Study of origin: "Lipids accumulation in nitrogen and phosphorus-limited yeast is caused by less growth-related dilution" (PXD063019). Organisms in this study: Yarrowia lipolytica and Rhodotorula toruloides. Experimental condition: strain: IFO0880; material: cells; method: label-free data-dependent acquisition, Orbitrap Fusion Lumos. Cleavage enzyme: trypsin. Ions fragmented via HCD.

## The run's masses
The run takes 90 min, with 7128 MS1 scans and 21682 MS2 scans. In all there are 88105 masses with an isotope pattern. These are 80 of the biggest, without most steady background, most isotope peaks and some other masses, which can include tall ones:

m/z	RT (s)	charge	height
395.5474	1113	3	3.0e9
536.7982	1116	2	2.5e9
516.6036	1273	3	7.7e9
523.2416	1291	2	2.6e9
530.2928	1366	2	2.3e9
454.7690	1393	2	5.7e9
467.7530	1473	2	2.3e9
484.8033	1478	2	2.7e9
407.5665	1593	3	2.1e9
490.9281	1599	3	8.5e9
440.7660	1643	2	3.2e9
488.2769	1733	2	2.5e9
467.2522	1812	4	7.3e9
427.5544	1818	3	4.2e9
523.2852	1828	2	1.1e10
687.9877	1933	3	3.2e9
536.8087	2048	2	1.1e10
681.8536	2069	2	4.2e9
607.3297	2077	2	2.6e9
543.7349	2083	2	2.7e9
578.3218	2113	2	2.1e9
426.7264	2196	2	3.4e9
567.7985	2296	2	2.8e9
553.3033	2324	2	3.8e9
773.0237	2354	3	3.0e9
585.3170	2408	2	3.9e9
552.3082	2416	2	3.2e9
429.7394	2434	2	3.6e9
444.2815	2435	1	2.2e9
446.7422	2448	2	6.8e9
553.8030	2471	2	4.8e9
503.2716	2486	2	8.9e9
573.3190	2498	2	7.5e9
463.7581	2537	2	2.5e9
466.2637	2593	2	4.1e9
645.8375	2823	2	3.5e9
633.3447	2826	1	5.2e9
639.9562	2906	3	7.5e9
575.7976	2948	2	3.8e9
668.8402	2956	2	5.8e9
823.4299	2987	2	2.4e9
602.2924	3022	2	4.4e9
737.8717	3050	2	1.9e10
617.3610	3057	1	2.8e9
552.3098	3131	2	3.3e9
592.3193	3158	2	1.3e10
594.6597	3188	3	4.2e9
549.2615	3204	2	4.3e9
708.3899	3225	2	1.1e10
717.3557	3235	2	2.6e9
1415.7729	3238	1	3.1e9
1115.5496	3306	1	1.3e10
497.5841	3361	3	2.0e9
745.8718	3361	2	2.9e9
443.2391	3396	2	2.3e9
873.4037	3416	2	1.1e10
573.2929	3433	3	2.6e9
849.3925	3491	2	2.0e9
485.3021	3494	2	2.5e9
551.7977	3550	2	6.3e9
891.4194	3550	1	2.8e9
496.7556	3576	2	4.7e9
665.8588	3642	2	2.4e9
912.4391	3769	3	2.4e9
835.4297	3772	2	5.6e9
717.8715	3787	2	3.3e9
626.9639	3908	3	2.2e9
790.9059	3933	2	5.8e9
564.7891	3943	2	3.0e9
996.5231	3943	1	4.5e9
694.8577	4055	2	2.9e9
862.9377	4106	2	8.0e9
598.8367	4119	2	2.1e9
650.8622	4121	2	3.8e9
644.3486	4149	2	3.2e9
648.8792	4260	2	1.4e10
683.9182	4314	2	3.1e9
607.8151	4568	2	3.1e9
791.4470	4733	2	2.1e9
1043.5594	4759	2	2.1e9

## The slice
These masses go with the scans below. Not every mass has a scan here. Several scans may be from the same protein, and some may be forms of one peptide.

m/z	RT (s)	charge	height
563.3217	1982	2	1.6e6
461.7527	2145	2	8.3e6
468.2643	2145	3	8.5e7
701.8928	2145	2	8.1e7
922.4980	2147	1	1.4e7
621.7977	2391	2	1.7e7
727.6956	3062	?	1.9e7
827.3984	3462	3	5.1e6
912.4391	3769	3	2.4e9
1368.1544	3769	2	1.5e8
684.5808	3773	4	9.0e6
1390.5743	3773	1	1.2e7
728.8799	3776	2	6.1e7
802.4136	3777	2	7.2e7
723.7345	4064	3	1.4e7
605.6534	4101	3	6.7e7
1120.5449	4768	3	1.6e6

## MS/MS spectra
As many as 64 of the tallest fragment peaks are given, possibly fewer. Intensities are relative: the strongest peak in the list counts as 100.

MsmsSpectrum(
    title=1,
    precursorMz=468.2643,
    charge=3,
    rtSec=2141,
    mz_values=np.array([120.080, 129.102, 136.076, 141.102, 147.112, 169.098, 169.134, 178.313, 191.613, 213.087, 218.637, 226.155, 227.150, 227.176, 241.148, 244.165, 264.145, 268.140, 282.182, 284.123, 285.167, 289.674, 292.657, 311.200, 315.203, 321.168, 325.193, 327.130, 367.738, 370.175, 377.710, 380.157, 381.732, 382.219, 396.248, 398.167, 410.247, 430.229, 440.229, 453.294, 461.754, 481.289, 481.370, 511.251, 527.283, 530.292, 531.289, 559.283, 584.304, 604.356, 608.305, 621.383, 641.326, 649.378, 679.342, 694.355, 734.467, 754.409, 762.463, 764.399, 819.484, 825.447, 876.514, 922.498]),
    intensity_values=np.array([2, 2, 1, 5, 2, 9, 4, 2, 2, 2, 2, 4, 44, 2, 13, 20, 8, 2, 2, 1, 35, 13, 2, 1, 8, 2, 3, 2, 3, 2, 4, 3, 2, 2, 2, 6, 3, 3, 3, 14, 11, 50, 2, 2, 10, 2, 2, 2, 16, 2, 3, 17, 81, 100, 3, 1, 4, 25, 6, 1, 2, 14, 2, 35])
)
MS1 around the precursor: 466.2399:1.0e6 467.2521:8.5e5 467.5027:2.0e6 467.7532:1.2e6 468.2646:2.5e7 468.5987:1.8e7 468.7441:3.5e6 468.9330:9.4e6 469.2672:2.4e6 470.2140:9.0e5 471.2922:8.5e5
Peaks accounted for: 147.11 (y1 +K), 244.17 (y2 +P), 315.20 (y3 +A), 430.23 (y4 +D), 527.28 (y5 +P), 264.15 (y5²⁺), 584.30 (y6 +G), 292.66 (y6²⁺), 641.33 (y7 +G), 321.17 (y7²⁺), 754.41 (y8 +L), 377.71 (y8²⁺), 825.45 (y9 +A), 922.50 (y10 +P), 461.75 (y10²⁺), 285.17 (b2 +RQ), 382.22 (b3 +P), 191.61 (b3²⁺), 481.29 (b4 +V), 241.15 (b4²⁺), 289.67 (b5²⁺ +P), 649.38 (b6 +A), 325.19 (b6²⁺), 762.46 (b7 +L), 381.73 (b7²⁺), 819.48 (b8 +G), 410.25 (b8²⁺), 876.51 (b9 +G), 129.10 (y1-H2O), 226.16 (y2-H2O), 268.14 (b2-NH3), 453.29 (a4), 621.38 (a6), 734.47 (a7), 141.10 (int PA-CO), 169.10 (int PA), 213.09 (int PD), 282.18 (int PAL), 284.12 (int PDA), 327.13 (int GGPD)
Likeliest peptide: RQPVPALGGPDAPK
Reliability: 99%
Source protein: Putative Zuotin (FGENESH: predicted gene_12.236, A0A0K3CP08)

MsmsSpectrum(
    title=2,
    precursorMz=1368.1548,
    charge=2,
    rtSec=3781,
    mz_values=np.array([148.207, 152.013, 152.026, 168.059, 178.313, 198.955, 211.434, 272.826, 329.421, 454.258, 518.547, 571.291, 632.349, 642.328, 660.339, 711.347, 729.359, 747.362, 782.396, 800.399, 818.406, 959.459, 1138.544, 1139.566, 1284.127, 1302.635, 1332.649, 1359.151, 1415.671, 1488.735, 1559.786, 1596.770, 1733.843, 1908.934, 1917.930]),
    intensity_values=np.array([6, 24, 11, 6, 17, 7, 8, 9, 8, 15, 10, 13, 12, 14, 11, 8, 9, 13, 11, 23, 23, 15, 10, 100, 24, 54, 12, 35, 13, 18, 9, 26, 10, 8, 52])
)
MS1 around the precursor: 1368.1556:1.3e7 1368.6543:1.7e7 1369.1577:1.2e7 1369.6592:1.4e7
Peaks accounted for: 454.26 (y4), 1139.57 (y11), 1302.64 (y12 +Y), 1488.74 (y14 +SV), 1559.79 (y15 +A), 1733.84 (y17 +SS), 1917.93 (y19 +PS), 959.46 (y19²⁺), 1138.54 (y23²⁺), 1284.13 (y26²⁺ +SFG), 1332.65 (y27²⁺ +P), 660.34 (b7), 747.36 (b8 +S), 818.41 (b9 +A), 1596.77 (b17), 642.33 (b7-H2O), 729.36 (b8-H2O), 800.40 (b9-H2O), 1415.67 (b16-H2O), 632.35 (a7), 1359.15 (precursor-H2O²⁺)
Likeliest peptide: APSFGSISAPSSSASVYPSGPAFEAHAR
Reliability: 90%
Source protein: Putative Zuotin (FGENESH: predicted gene_12.236, A0A0K3CP08)

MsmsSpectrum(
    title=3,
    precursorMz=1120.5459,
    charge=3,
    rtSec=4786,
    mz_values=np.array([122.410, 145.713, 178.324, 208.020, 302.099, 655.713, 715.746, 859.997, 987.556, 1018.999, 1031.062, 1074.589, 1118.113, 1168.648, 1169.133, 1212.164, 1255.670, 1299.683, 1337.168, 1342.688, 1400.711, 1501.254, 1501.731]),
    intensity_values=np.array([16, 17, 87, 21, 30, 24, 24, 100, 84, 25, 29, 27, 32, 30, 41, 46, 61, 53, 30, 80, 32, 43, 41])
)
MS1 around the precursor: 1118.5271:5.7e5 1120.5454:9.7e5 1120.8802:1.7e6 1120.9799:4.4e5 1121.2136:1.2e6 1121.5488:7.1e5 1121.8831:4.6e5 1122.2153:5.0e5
Peaks accounted for: 860.00 (y15²⁺), 987.56 (y18²⁺ +PAS), 1031.06 (y19²⁺ +S), 1074.59 (y20²⁺ +S), 1118.11 (y21²⁺ +S), 1168.65 (y22²⁺ +T), 1212.16 (y23²⁺ +S), 1255.67 (y24²⁺ +S), 1342.69 (y26²⁺ +SS), 1501.25 (y29²⁺ +SDD)
Likeliest peptide: TEQSDDSSSSTSSSPASPPRLPPTSLFVPLER
Reliability: 90%
Source protein: Cytidyltransferase-like domain-containing protein (AAT19DRAFT_14849, A0A2T0A996)

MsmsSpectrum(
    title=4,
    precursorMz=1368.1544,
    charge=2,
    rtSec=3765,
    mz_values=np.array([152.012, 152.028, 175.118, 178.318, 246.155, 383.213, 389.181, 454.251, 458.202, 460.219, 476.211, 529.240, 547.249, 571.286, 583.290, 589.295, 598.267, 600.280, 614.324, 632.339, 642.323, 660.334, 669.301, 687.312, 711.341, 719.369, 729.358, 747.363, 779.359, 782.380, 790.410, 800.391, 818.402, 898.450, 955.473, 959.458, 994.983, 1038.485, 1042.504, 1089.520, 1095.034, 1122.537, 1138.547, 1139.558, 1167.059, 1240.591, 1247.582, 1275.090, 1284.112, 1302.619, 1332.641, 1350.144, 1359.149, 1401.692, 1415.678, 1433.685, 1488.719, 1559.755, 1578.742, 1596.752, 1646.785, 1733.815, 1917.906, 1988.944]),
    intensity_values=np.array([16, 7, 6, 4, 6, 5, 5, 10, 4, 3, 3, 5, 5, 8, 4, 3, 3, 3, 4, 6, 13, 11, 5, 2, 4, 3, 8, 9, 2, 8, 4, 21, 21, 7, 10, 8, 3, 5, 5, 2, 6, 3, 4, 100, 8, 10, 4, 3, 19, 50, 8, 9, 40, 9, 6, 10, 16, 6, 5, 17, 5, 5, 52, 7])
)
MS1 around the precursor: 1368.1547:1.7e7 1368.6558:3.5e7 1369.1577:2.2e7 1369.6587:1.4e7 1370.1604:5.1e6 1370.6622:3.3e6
The same precursor as scan 2 and at about the same time. Shared peaks include that scan's y14, y15, y17, y19, y19²⁺, y23²⁺, y26²⁺ and y27²⁺.
Peaks accounted for: 175.12 (y1 +R), 246.16 (y2 +A), 383.21 (y3 +H), 454.25 (y4 +A), 583.29 (y5 +E), 898.45 (y8 +PAF), 955.47 (y9 +G), 1042.50 (y10 +S), 1139.56 (y11 +P), 1302.62 (y12 +Y), 1401.69 (y13 +V), 1488.72 (y14 +S), 1559.76 (y15 +A), 1646.79 (y16 +S), 1733.82 (y17 +S), 1917.91 (y19 +PS), 959.46 (y19²⁺), 1988.94 (y20 +A), 994.98 (y20²⁺), 1038.49 (y21²⁺ +S), 1095.03 (y22²⁺ +I), 1138.55 (y23²⁺ +S), 1167.06 (y24²⁺ +G), 1240.59 (y25²⁺ +F), 1284.11 (y26²⁺ +S), 1332.64 (y27²⁺ +P), 460.22 (b5), 547.25 (b6 +S), 660.33 (b7 +I), 747.36 (b8 +S), 818.40 (b9 +A), 1089.52 (b12 +PSS), 1247.58 (b14 +SA), 1433.69 (b16 +SV), 1596.75 (b17 +Y), 1122.54 (y11-NH3), 529.24 (b6-H2O), 642.32 (b7-H2O), 729.36 (b8-H2O), 800.39 (b9-H2O), 1415.68 (b16-H2O), 1578.74 (b17-H2O), 632.34 (a7), 719.37 (a8), 790.41 (a9), 1359.15 (precursor-H2O²⁺), 389.18 (int PSFG), 476.21 (int PSFGS), 589.30 (int PSFGSI)
Likeliest peptide: APSFGSISAPSSSASVYPSGPAFEAHAR
Reliability: 99%
Source protein: Putative Zuotin (FGENESH: predicted gene_12.236, A0A0K3CP08)

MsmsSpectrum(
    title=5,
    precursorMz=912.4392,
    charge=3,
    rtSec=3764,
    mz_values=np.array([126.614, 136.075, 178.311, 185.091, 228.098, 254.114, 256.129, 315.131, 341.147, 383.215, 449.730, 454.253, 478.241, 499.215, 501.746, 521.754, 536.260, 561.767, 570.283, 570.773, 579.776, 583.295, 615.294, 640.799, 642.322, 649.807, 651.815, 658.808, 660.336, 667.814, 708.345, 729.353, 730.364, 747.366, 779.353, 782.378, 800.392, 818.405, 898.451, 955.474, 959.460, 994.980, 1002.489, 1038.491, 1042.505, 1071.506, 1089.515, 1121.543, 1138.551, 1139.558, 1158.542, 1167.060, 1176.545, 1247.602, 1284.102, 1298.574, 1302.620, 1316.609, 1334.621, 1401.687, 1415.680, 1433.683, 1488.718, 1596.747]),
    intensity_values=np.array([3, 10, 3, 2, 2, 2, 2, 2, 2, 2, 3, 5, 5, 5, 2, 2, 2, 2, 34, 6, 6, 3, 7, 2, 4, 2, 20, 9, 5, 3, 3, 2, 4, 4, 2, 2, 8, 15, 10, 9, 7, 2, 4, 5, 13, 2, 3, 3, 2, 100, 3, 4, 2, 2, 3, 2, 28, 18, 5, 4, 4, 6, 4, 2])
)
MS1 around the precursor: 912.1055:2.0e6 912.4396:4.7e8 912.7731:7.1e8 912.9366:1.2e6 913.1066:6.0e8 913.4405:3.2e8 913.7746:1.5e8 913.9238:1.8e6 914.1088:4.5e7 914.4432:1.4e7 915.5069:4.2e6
Same neutral mass as scan 2, in a different charge state and at about the same time. The peaks in common include that scan's b17, y4, y11, y12, y14, y19²⁺, y23²⁺ and y26²⁺.
Peaks accounted for: 383.22 (y3 +HAR), 454.25 (y4 +A), 583.30 (y5 +E), 730.36 (y6 +F), 898.45 (y8 +PA), 449.73 (y8²⁺), 955.47 (y9 +G), 478.24 (y9²⁺), 1042.51 (y10 +S), 521.75 (y10²⁺), 1139.56 (y11 +P), 570.28 (y11²⁺), 1302.62 (y12 +Y), 651.82 (y12²⁺), 1401.69 (y13 +V), 1488.72 (y14 +S), 959.46 (y19²⁺), 994.98 (y20²⁺ +A), 1038.49 (y21²⁺ +S), 1138.55 (y23²⁺ +SI), 1167.06 (y24²⁺ +G), 1284.10 (y26²⁺ +SF), 256.13 (b3 +APS), 660.34 (b7), 747.37 (b8 +S), 818.41 (b9 +A), 1002.49 (b11 +PS), 1089.52 (b12 +S), 1176.55 (b13 +S), 1334.62 (b15 +AS), 1433.68 (b16 +V), 1596.75 (b17 +Y), 1121.54 (y11-H2O), 561.77 (y11-NH3²⁺), 642.32 (b7-H2O), 729.35 (b8-H2O), 800.39 (b9-H2O), 1071.51 (b12-H2O), 1158.54 (b13-H2O), 1316.61 (b15-H2O), 1415.68 (b16-H2O), 185.09 (int PS), 136.08 (immonium Y)
Likeliest peptide: APSFGSISAPSSSASVYPSGPAFEAHAR
Reliability: 90%
Competing matches: PASFGSISAPSSSASVYPSGPAFEAHAR, probability 10%
Source protein: Putative Zuotin (FGENESH: predicted gene_12.236, A0A0K3CP08)

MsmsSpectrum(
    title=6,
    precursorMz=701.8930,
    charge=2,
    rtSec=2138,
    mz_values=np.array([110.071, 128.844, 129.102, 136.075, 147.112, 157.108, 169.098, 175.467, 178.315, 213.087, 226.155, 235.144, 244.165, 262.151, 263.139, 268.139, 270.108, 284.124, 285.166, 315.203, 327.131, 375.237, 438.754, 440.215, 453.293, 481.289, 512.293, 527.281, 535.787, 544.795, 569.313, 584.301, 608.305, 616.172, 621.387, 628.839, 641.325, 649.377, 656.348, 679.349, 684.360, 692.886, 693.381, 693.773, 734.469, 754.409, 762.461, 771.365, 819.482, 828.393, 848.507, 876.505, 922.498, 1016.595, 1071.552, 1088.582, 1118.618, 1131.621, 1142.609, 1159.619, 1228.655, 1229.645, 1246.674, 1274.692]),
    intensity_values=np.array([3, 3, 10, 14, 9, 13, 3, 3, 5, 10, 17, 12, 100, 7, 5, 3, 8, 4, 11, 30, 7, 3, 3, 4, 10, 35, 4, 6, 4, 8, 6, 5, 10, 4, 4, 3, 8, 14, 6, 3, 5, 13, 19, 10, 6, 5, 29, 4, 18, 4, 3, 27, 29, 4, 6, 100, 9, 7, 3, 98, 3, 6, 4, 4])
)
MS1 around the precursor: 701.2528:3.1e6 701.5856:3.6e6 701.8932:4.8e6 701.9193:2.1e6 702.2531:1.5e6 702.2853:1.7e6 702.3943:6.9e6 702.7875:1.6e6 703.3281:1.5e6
The same neutral mass as scan 1, in a different charge state and at about the same time. Recurring here: that scan's y1, y2, y3, y5, y6, y7, y8 and y10.
Peaks accounted for: 147.11 (y1 +K), 244.17 (y2 +P), 315.20 (y3 +A), 527.28 (y5 +PD), 584.30 (y6 +G), 641.33 (y7 +G), 754.41 (y8 +L), 922.50 (y10 +PA), 1118.62 (y12 +PV), 1246.67 (y13 +Q), 285.17 (b2 +RQ), 481.29 (b4 +PV), 649.38 (b6 +PA), 762.46 (b7 +L), 819.48 (b8 +G), 876.51 (b9 +G), 438.75 (b9²⁺), 1088.58 (b11 +PD), 544.80 (b11²⁺), 1159.62 (b12 +A), 628.84 (b13²⁺ +P), 129.10 (y1-H2O), 226.16 (y2-H2O), 1228.66 (y13-H2O), 1229.65 (y13-NH3), 268.14 (b2-NH3), 1071.55 (b11-NH3), 535.79 (b11-H2O²⁺), 453.29 (a4), 621.39 (a6), 734.47 (a7), 848.51 (a9), 1131.62 (a12), 692.89 (precursor-H2O²⁺), 693.38 (precursor-NH3²⁺), 169.10 (int PA), 213.09 (int PD), 270.11 (int GPD), 284.12 (int PDA), 327.13 (int GGPD)
Likeliest peptide: RQPVPALGGPDAPK
Reliability: 99%
Source protein: Putative Zuotin (FGENESH: predicted gene_12.236, A0A0K3CP08)

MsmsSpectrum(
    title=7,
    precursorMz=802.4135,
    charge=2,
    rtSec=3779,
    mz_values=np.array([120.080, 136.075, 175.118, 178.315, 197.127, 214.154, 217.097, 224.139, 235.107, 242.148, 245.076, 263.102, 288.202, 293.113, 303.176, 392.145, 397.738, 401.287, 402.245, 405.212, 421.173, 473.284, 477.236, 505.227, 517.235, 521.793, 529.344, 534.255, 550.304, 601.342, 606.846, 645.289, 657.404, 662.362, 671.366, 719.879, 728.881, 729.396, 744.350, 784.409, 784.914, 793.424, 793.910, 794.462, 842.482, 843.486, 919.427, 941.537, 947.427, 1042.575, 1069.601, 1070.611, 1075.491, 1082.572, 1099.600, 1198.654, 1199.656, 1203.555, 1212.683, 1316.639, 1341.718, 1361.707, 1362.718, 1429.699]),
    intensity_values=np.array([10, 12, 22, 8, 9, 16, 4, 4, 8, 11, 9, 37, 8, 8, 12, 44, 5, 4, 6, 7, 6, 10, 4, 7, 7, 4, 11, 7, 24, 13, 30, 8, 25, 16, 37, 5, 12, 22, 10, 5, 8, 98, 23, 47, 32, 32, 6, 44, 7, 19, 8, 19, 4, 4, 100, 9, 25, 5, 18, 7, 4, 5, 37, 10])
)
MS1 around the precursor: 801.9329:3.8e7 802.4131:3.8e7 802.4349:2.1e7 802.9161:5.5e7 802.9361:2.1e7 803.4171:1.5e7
Peaks accounted for: 175.12 (y1 +R), 288.20 (y2 +L), 401.29 (y3 +I), 529.34 (y4 +Q), 657.40 (y5 +Q), 794.46 (y6 +H), 397.74 (y6²⁺), 941.54 (y7 +F), 1042.58 (y8 +T), 521.79 (y8²⁺), 1099.60 (y9 +G), 550.30 (y9²⁺), 1212.68 (y10 +I), 606.85 (y10²⁺), 1341.72 (y11 +E), 671.37 (y11²⁺), 728.88 (y12²⁺ +D), 263.10 (b2 +FD), 392.15 (b3 +E), 505.23 (b4 +I), 947.43 (b8), 1075.49 (b9 +Q), 1203.56 (b10 +Q), 1316.64 (b11 +I), 1429.70 (b12 +L), 1082.57 (y9-NH3), 662.36 (y11-H2O²⁺), 719.88 (y12-H2O²⁺), 645.29 (b6-H2O), 235.11 (a2), 477.24 (a4), 919.43 (a8), 793.91 (precursor-NH3²⁺), 214.15 (int QI-CO), 242.15 (int QI), 245.08 (int DE), 120.08 (immonium F)
Likeliest peptide: FDEIGTFHQQILR
Reliability: 99%
Source protein: Ras family-domain containing protein (AAT19DRAFT_15883, A0A2T0A586)

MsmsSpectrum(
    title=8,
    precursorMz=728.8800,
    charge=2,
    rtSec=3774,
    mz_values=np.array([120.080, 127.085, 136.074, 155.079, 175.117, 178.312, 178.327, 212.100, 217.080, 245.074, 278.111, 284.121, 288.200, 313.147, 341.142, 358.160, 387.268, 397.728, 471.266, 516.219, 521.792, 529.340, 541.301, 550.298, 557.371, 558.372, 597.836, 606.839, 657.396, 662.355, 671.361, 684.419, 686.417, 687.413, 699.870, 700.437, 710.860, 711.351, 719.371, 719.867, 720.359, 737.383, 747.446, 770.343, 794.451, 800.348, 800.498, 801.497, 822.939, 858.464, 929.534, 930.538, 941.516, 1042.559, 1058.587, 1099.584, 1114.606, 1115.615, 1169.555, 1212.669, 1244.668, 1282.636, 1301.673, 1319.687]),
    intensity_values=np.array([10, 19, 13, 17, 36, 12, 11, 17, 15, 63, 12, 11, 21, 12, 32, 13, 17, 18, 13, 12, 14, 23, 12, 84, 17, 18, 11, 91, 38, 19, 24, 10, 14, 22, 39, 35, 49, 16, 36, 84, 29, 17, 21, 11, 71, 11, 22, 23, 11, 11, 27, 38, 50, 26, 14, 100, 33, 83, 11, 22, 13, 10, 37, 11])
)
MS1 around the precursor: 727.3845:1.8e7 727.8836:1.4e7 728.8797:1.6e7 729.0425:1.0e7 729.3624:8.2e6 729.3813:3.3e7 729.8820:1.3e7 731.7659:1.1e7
Against scan 7, this peptide measures about 147.07 Da lighter. The two peak together, so the shorter may have broken off the longer in the ion source. Recurring here: that scan's y7, y8, y8²⁺, y9, y9²⁺, y10, y10²⁺ and y11²⁺. Moved by the same mass: scan 7's b3 to 245.07 (b2 here), b4 to 358.16 (b3 here), b8 to 800.35 (b7 here), b11 to 1169.56 (b10 here), b12 to 1282.64 (b11 here).
Peaks accounted for: 175.12 (y1 +R), 288.20 (y2 +L), 529.34 (y4 +QI), 657.40 (y5 +Q), 794.45 (y6 +H), 397.73 (y6²⁺), 941.52 (y7 +F), 471.27 (y7²⁺), 1042.56 (y8 +T), 521.79 (y8²⁺), 1099.58 (y9 +G), 550.30 (y9²⁺), 1212.67 (y10 +I), 606.84 (y10²⁺), 671.36 (y11²⁺ +E), 245.07 (b2 +DE), 358.16 (b3 +I), 516.22 (b5 +GT), 800.35 (b7 +FH), 1169.56 (b10 +QQI), 1282.64 (b11 +L), 541.30 (y9-H2O²⁺), 597.84 (y10-H2O²⁺), 662.36 (y11-H2O²⁺), 217.08 (a2), 719.87 (precursor-H2O²⁺), 720.36 (precursor-NH3²⁺), 120.08 (immonium F)
Likeliest peptide: DEIGTFHQQILR
Reliability: 99%
Source protein: Ras family-domain containing protein (AAT19DRAFT_15883, A0A2T0A586)

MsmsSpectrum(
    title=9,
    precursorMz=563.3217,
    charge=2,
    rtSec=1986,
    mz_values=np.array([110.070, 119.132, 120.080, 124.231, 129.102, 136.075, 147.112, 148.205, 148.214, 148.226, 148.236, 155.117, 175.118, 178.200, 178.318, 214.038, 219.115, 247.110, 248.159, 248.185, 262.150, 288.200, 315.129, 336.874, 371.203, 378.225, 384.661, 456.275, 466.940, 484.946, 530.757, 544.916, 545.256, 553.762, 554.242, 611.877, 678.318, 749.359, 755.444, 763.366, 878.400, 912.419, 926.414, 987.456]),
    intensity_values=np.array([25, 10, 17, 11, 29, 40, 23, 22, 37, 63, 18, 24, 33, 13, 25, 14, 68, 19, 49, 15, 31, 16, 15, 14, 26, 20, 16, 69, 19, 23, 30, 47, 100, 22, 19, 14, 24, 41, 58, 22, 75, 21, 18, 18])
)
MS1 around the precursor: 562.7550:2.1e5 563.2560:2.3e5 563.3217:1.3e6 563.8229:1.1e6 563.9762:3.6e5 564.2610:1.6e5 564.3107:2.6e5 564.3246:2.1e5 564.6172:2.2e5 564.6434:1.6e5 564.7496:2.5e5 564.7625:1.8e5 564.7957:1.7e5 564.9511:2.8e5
Peaks accounted for: nothing assigned
Likeliest peptide: not identified

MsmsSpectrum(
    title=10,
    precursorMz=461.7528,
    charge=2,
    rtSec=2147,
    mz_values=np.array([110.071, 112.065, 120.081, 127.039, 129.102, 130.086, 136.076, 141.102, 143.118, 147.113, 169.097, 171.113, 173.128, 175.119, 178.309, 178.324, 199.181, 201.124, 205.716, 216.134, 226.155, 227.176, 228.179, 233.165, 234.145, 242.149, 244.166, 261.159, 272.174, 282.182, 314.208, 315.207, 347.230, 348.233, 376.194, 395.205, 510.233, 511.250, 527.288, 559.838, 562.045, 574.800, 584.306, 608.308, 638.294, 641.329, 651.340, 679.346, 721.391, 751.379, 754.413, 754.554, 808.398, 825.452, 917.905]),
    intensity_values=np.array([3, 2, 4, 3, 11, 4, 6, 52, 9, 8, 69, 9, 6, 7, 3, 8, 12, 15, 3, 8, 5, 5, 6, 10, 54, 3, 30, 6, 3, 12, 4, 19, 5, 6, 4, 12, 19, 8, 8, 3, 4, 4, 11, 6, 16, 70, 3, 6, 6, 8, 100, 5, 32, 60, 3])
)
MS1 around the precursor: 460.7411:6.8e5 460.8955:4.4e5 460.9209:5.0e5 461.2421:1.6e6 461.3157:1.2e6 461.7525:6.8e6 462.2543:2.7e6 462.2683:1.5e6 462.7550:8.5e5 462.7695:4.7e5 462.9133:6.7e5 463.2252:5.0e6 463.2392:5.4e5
Against scan 1, the neutral mass is about 480.28 Da lighter. The two peak together, so the shorter may have broken off the longer in the ion source. The peaks in common include scan 1's y1, y2, y3, y5, y6, y7, y8 and y9. Moved by the same mass: scan 1's b6 to 169.10 (b2 here), b7 to 282.18 (b3 here).
Peaks accounted for: 147.11 (y1 +K), 244.17 (y2 +P), 315.21 (y3 +A), 527.29 (y5 +PD), 584.31 (y6 +G), 641.33 (y7 +G), 754.41 (y8 +L), 825.45 (y9 +A), 169.10 (b2 +PA), 282.18 (b3 +L), 608.31 (b7), 679.35 (b8 +A), 129.10 (y1-H2O), 130.09 (y1-NH3), 226.16 (y2-H2O), 141.10 (a2), 143.12 (int LG-CO), 171.11 (int LG)
Likeliest peptide: PALGGPDAPK
Reliability: 99%
Source protein: Putative Zuotin (FGENESH: predicted gene_12.236, A0A0K3CP08)

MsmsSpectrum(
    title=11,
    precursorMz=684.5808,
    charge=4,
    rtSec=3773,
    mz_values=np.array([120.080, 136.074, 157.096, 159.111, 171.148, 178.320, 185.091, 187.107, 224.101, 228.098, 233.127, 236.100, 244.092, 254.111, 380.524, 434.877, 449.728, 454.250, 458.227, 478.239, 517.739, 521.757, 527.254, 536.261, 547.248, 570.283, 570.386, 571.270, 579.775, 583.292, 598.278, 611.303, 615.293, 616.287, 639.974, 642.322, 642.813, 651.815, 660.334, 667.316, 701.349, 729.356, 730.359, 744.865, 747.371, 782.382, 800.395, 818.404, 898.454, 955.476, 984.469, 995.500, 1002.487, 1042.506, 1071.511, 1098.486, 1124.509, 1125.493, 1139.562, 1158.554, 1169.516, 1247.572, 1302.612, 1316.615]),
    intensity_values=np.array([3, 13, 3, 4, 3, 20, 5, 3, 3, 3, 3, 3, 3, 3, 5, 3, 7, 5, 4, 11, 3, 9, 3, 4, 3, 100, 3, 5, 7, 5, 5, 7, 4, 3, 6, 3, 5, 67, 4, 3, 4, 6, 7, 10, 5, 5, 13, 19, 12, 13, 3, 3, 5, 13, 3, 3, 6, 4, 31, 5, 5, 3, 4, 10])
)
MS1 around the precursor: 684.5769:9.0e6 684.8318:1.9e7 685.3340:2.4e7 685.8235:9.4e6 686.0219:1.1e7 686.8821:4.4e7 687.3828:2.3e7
Same neutral mass as scan 4, in a different charge state and at about the same time. The peaks in common include that scan's b9, y4, y5, y8, y9, y10, y11 and y12.
Peaks accounted for: 454.25 (y4), 583.29 (y5 +E), 730.36 (y6 +F), 898.45 (y8 +PA), 449.73 (y8²⁺), 955.48 (y9 +G), 478.24 (y9²⁺), 1042.51 (y10 +S), 521.76 (y10²⁺), 1139.56 (y11 +P), 570.28 (y11²⁺), 380.52 (y11³⁺), 1302.61 (y12 +Y), 651.82 (y12²⁺), 434.88 (y12³⁺), 701.35 (y13²⁺ +V), 744.87 (y14²⁺ +S), 639.97 (y19³⁺), 547.25 (b6), 660.33 (b7 +I), 747.37 (b8 +S), 818.40 (b9 +A), 1002.49 (b11 +PS), 642.81 (y12-H2O²⁺), 642.32 (b7-H2O), 729.36 (b8-H2O), 800.40 (b9-H2O), 984.47 (b11-H2O), 1071.51 (b12-H2O), 1158.55 (b13-H2O), 1316.62 (b15-H2O), 157.10 (int PS-CO), 159.11 (int SV-CO), 185.09 (int PS), 187.11 (int SV), 120.08 (immonium F), 136.07 (immonium Y)
Likeliest peptide: APSFGSISAPSSSASVYPSGPAFEAHAR
Reliability: 99%
Source protein: Putative Zuotin (FGENESH: predicted gene_12.236, A0A0K3CP08)

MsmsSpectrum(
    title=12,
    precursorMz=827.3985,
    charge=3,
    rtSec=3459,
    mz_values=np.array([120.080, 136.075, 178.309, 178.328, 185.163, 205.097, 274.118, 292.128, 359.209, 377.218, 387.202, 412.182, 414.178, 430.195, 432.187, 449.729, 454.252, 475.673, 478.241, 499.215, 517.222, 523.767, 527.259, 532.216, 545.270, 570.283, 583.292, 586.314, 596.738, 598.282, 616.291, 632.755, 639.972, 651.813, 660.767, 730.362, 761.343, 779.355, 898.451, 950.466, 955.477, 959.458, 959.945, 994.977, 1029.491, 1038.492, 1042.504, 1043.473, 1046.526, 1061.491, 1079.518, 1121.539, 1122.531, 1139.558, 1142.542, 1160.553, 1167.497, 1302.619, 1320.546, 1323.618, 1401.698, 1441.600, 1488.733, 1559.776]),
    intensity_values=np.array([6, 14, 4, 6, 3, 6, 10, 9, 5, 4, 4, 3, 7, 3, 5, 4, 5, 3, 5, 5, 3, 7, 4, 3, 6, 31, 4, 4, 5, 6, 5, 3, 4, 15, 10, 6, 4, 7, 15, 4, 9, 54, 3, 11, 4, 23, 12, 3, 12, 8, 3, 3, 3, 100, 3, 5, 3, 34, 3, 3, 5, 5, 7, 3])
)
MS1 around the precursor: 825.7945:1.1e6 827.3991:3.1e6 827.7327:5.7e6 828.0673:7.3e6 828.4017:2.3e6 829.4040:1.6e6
Against scan 11, the neutral mass is about 255.12 Da lighter. Shared peaks include that scan's y8²⁺, y9, y9²⁺, y10, y11, y11²⁺, y12 and y12²⁺. Shifted by that mass: that scan's b6 to 292.13 (b3 here).
Peaks accounted for: 454.25 (y4), 583.29 (y5 +E), 730.36 (y6 +F), 898.45 (y8 +PA), 449.73 (y8²⁺), 955.48 (y9 +G), 478.24 (y9²⁺), 1042.50 (y10 +S), 1139.56 (y11 +P), 570.28 (y11²⁺), 1302.62 (y12 +Y), 651.81 (y12²⁺), 1401.70 (y13 +V), 1488.73 (y14 +S), 959.46 (y19²⁺), 994.98 (y20²⁺ +A), 1038.49 (y21²⁺ +S), 205.10 (b2 +FG), 292.13 (b3 +S), 1121.54 (y11-H2O), 1122.53 (y11-NH3), 1029.49 (y21-H2O²⁺), 274.12 (b3-H2O), 387.20 (b4-H2O), 545.27 (b6-H2O), 1061.49 (b12-H2O), 1160.55 (b13-H2O), 1323.62 (b14-H2O), 430.20 (int PSSSA), 517.22 (int PSSSAS), 120.08 (immonium F), 136.08 (immonium Y)
Likeliest peptide: FGSISAPSSSASVYPSGPAFEAHAR
Reliability: 99%
Source protein: Putative Zuotin (FGENESH: predicted gene_12.236, A0A0K3CP08)

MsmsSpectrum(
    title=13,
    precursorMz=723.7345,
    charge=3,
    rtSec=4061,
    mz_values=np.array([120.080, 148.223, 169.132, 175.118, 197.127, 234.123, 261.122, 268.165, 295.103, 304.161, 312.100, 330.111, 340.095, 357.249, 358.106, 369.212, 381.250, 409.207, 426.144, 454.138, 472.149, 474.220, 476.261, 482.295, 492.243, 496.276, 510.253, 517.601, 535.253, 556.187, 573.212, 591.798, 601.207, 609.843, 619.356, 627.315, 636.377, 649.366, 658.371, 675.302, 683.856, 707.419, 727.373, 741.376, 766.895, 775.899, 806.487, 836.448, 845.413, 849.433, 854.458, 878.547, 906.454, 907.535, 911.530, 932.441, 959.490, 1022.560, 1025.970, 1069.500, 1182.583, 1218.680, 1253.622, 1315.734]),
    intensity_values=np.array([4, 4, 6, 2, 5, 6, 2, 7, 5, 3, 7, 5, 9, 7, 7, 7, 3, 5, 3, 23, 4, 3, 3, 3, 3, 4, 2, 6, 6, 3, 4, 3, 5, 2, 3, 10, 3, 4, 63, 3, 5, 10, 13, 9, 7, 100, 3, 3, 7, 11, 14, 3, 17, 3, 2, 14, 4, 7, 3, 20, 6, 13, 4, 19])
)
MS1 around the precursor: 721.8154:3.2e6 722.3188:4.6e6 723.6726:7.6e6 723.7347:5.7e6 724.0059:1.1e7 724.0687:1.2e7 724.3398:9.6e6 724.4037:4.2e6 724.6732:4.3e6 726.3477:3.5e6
Peaks accounted for: 357.25 (y3 +PLK), 636.38 (y6 +AAH), 707.42 (y7 +A), 806.49 (y8 +V), 907.54 (y9 +T), 1022.56 (y10 +D), 1218.68 (y12 +PV), 609.84 (y12²⁺), 1315.73 (y13 +P), 658.37 (y13²⁺), 197.13 (b2 +PV), 268.17 (b3 +A), 381.25 (b4 +I), 496.28 (b5 +D), 741.38 (b8 +SSA), 854.46 (b9 +L), 619.36 (y6-NH3), 649.37 (y13-H2O²⁺), 836.45 (b9-H2O), 169.13 (a2), 369.21 (int SALP), 409.21 (int PPVD), 510.25 (int PPVDT)
Likeliest peptide: PVAIDSSALPPVDTVAAAHPLK
Reliability: 99%
Source protein: BY PROTMAP: gi|647401067|emb|CDR47029.1| RHTO0S13e04896g1_1 [Rhodosporidium toruloides] (FGENESH: predicted gene_18.90, A0A0K3CRE2)

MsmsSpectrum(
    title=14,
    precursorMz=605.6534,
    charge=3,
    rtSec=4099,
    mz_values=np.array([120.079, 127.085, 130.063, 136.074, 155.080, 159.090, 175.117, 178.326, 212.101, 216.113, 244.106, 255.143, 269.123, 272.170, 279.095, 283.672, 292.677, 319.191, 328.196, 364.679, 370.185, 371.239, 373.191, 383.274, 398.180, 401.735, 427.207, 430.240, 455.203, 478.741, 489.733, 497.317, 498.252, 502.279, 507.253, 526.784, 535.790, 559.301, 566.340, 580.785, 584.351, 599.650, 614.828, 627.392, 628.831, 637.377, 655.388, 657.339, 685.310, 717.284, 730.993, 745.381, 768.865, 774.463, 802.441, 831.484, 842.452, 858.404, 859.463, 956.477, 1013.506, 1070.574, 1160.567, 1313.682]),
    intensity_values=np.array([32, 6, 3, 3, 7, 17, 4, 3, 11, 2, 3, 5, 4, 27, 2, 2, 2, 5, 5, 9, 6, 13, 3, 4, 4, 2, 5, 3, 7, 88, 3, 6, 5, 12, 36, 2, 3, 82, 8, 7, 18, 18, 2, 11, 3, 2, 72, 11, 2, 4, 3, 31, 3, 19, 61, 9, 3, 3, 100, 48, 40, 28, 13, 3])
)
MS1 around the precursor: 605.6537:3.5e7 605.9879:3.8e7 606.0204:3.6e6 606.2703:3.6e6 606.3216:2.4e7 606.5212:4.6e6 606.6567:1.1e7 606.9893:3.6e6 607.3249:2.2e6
Peaks accounted for: 175.12 (y1 +R), 272.17 (y2 +P), 371.24 (y3 +V), 502.28 (y4 +M), 559.30 (y5 +G), 745.38 (y6 +W), 373.19 (y6²⁺), 956.48 (y9 +PGG), 478.74 (y9²⁺), 1013.51 (y10 +G), 507.25 (y10²⁺), 1160.57 (y11 +F), 580.79 (y11²⁺), 383.27 (b3 +RIL), 497.32 (b4 +N), 584.35 (b5 +S), 292.68 (b5²⁺), 655.39 (b6 +A), 328.20 (b6²⁺), 802.44 (b7 +F), 401.74 (b7²⁺), 859.46 (b8 +G), 430.24 (b8²⁺), 1070.57 (b11 +PGG), 535.79 (b11²⁺), 628.83 (b12²⁺ +W), 1313.68 (b13 +G), 657.34 (b13²⁺), 255.14 (y2-NH3), 364.68 (y6-NH3²⁺), 127.09 (b2-NH3²⁺), 566.34 (b5-H2O), 283.67 (b5-H2O²⁺), 637.38 (b6-H2O), 319.19 (b6-H2O²⁺), 842.45 (b8-NH3), 526.78 (b11-H2O²⁺), 627.39 (a6), 774.46 (a7), 831.48 (a8), 599.65 (precursor-H2O³⁺), 155.08 (int GP), 212.10 (int GPG), 216.11 (int GW-CO), 244.11 (int GW), 269.12 (int GPGG), 398.18 (int PGGW), 455.20 (int PGGWG), 120.08 (immonium F), 159.09 (immonium W)
Likeliest peptide: RILNSAFGPGGWGMVPR
Reliability: 99%
Source protein: Mitochondrial genome maintenance protein MGM101 (AAT19DRAFT_12508, A0A2T0AGH4)

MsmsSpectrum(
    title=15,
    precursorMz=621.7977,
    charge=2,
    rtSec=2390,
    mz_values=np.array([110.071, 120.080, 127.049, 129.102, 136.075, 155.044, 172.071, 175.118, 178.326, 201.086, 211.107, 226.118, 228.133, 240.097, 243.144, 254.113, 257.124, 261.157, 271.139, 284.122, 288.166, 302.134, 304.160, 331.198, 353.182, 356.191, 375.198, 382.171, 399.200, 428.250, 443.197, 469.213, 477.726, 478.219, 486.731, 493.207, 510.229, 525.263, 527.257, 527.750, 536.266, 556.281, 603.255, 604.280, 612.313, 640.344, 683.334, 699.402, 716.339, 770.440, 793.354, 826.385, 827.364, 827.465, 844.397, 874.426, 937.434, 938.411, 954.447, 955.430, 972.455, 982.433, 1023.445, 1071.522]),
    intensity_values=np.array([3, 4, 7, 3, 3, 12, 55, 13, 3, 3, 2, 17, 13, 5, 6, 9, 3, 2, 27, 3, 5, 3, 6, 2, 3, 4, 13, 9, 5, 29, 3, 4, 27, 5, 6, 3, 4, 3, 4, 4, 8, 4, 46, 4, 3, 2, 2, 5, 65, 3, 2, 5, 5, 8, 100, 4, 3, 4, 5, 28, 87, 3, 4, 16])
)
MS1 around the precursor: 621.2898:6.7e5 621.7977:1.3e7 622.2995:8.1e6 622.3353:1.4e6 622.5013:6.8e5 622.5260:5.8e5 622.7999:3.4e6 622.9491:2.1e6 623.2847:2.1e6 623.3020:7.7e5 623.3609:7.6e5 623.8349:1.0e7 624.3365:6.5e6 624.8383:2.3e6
Peaks accounted for: 175.12 (y1 +R), 304.16 (y2 +E), 375.20 (y3 +A), 603.26 (y4 +C(nem)), 716.34 (y5 +L), 844.40 (y6 +Q), 972.46 (y7 +Q), 486.73 (y7²⁺), 1071.52 (y8 +V), 536.27 (y8²⁺), 172.07 (b2 +GN), 271.14 (b3 +V), 399.20 (b4 +Q), 527.26 (b5 +Q), 640.34 (b6 +L), 826.39 (y6-H2O), 827.36 (y6-NH3), 954.45 (y7-H2O), 955.43 (y7-NH3), 477.73 (y7-H2O²⁺), 478.22 (y7-NH3²⁺), 527.75 (y8-NH3²⁺), 155.04 (b2-NH3), 254.11 (b3-NH3), 382.17 (b4-NH3), 510.23 (b5-NH3), 243.14 (a3), 201.09 (int AE), 228.13 (int VQ), 257.12 (int QQ), 356.19 (int VQQ)
Likeliest peptide: GNVQQLC(nem)AER
Reliability: 99%
Source protein: Uncharacterized protein (AAT19DRAFT_11753, A0A2S9ZWF9)

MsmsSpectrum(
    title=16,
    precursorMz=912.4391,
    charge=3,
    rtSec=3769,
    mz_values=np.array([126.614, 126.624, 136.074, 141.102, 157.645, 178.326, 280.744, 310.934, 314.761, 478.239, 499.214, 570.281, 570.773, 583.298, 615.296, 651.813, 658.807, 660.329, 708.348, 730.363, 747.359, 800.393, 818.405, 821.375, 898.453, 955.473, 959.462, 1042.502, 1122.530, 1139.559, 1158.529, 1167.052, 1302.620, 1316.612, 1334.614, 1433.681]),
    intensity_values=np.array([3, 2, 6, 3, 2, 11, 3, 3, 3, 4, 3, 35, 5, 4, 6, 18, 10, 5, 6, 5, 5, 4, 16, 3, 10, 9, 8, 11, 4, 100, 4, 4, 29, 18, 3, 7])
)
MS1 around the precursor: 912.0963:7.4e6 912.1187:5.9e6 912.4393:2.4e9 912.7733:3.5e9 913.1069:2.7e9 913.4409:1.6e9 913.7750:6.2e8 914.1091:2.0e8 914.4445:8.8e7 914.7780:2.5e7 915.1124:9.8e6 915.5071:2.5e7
Same precursor as scan 5 and at about the same time. The peaks in common include scan 5's y9²⁺, y10, y11, y11²⁺, y12, y12²⁺, y19²⁺ and y24²⁺.
Peaks accounted for: 583.30 (y5), 730.36 (y6 +F), 898.45 (y8 +PA), 955.47 (y9 +G), 478.24 (y9²⁺), 1042.50 (y10 +S), 1139.56 (y11 +P), 570.28 (y11²⁺), 1302.62 (y12 +Y), 651.81 (y12²⁺), 959.46 (y19²⁺), 1167.05 (y24²⁺), 660.33 (b7), 747.36 (b8 +S), 818.41 (b9 +A), 1334.61 (b15), 1433.68 (b16 +V), 1122.53 (y11-NH3), 800.39 (b9-H2O), 1158.53 (b13-H2O), 1316.61 (b15-H2O), 141.10 (a2), 136.07 (immonium Y)
Likeliest peptide: APSFGSISAPSSSASVYPSGPAFEAHAR
Reliability: 90%
Source protein: Putative Zuotin (FGENESH: predicted gene_12.236, A0A0K3CP08)

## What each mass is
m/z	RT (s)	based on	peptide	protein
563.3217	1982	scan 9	no label	-
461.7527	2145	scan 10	PALGGPDAPK	Putative Zuotin (A0A0K3CP08)
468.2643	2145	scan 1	RQPVPALGGPDAPK	Putative Zuotin (A0A0K3CP08)
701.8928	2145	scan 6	RQPVPALGGPDAPK	Putative Zuotin (A0A0K3CP08)
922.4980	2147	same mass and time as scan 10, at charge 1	PALGGPDAPK	Putative Zuotin (A0A0K3CP08)
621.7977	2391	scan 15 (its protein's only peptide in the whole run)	GNVQQLC(nem)AER	Uncharacterized protein (A0A2S9ZWF9) (rests on one peptide)
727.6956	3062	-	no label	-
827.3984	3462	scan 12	FGSISAPSSSASVYPSGPAFEAHAR	Putative Zuotin (A0A0K3CP08)
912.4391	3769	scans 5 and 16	APSFGSISAPSSSASVYPSGPAFEAHAR	Putative Zuotin (A0A0K3CP08)
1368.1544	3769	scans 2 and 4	APSFGSISAPSSSASVYPSGPAFEAHAR	Putative Zuotin (A0A0K3CP08)
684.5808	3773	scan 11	APSFGSISAPSSSASVYPSGPAFEAHAR	Putative Zuotin (A0A0K3CP08)
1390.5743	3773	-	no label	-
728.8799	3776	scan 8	DEIGTFHQQILR	Ras family-domain containing protein (A0A2T0A586)
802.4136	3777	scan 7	FDEIGTFHQQILR	Ras family-domain containing protein (A0A2T0A586)
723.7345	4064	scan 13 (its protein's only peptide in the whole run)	PVAIDSSALPPVDTVAAAHPLK	BY PROTMAP: gi|647401067|emb|CDR47029.1| RHTO0S13e04896g1_1 [Rhodosporidium toruloides] (A0A0K3CRE2) (rests on one peptide)
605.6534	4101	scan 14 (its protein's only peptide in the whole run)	RILNSAFGPGGWGMVPR	Mitochondrial genome maintenance protein MGM101 (A0A2T0AGH4) (rests on one peptide)
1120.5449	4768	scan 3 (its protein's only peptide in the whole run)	TEQSDDSSSSTSSSPASPPRLPPTSLFVPLER	Cytidyltransferase-like domain-containing protein (A0A2T0A996) (rests on one peptide)

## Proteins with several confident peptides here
- Scans 1, 2, 4, 5, 6, 10, 11, 12 and 16: 4 peptides of Putative Zuotin (FGENESH: predicted gene_12.236, A0A0K3CP08). These scans cover residues 22-49 and 212-225 of its 458 residues.
- Scans 7 and 8: 2 peptides of Ras family-domain containing protein (AAT19DRAFT_15883, A0A2T0A586). These scans cover residues 108-120 of its 220 residues.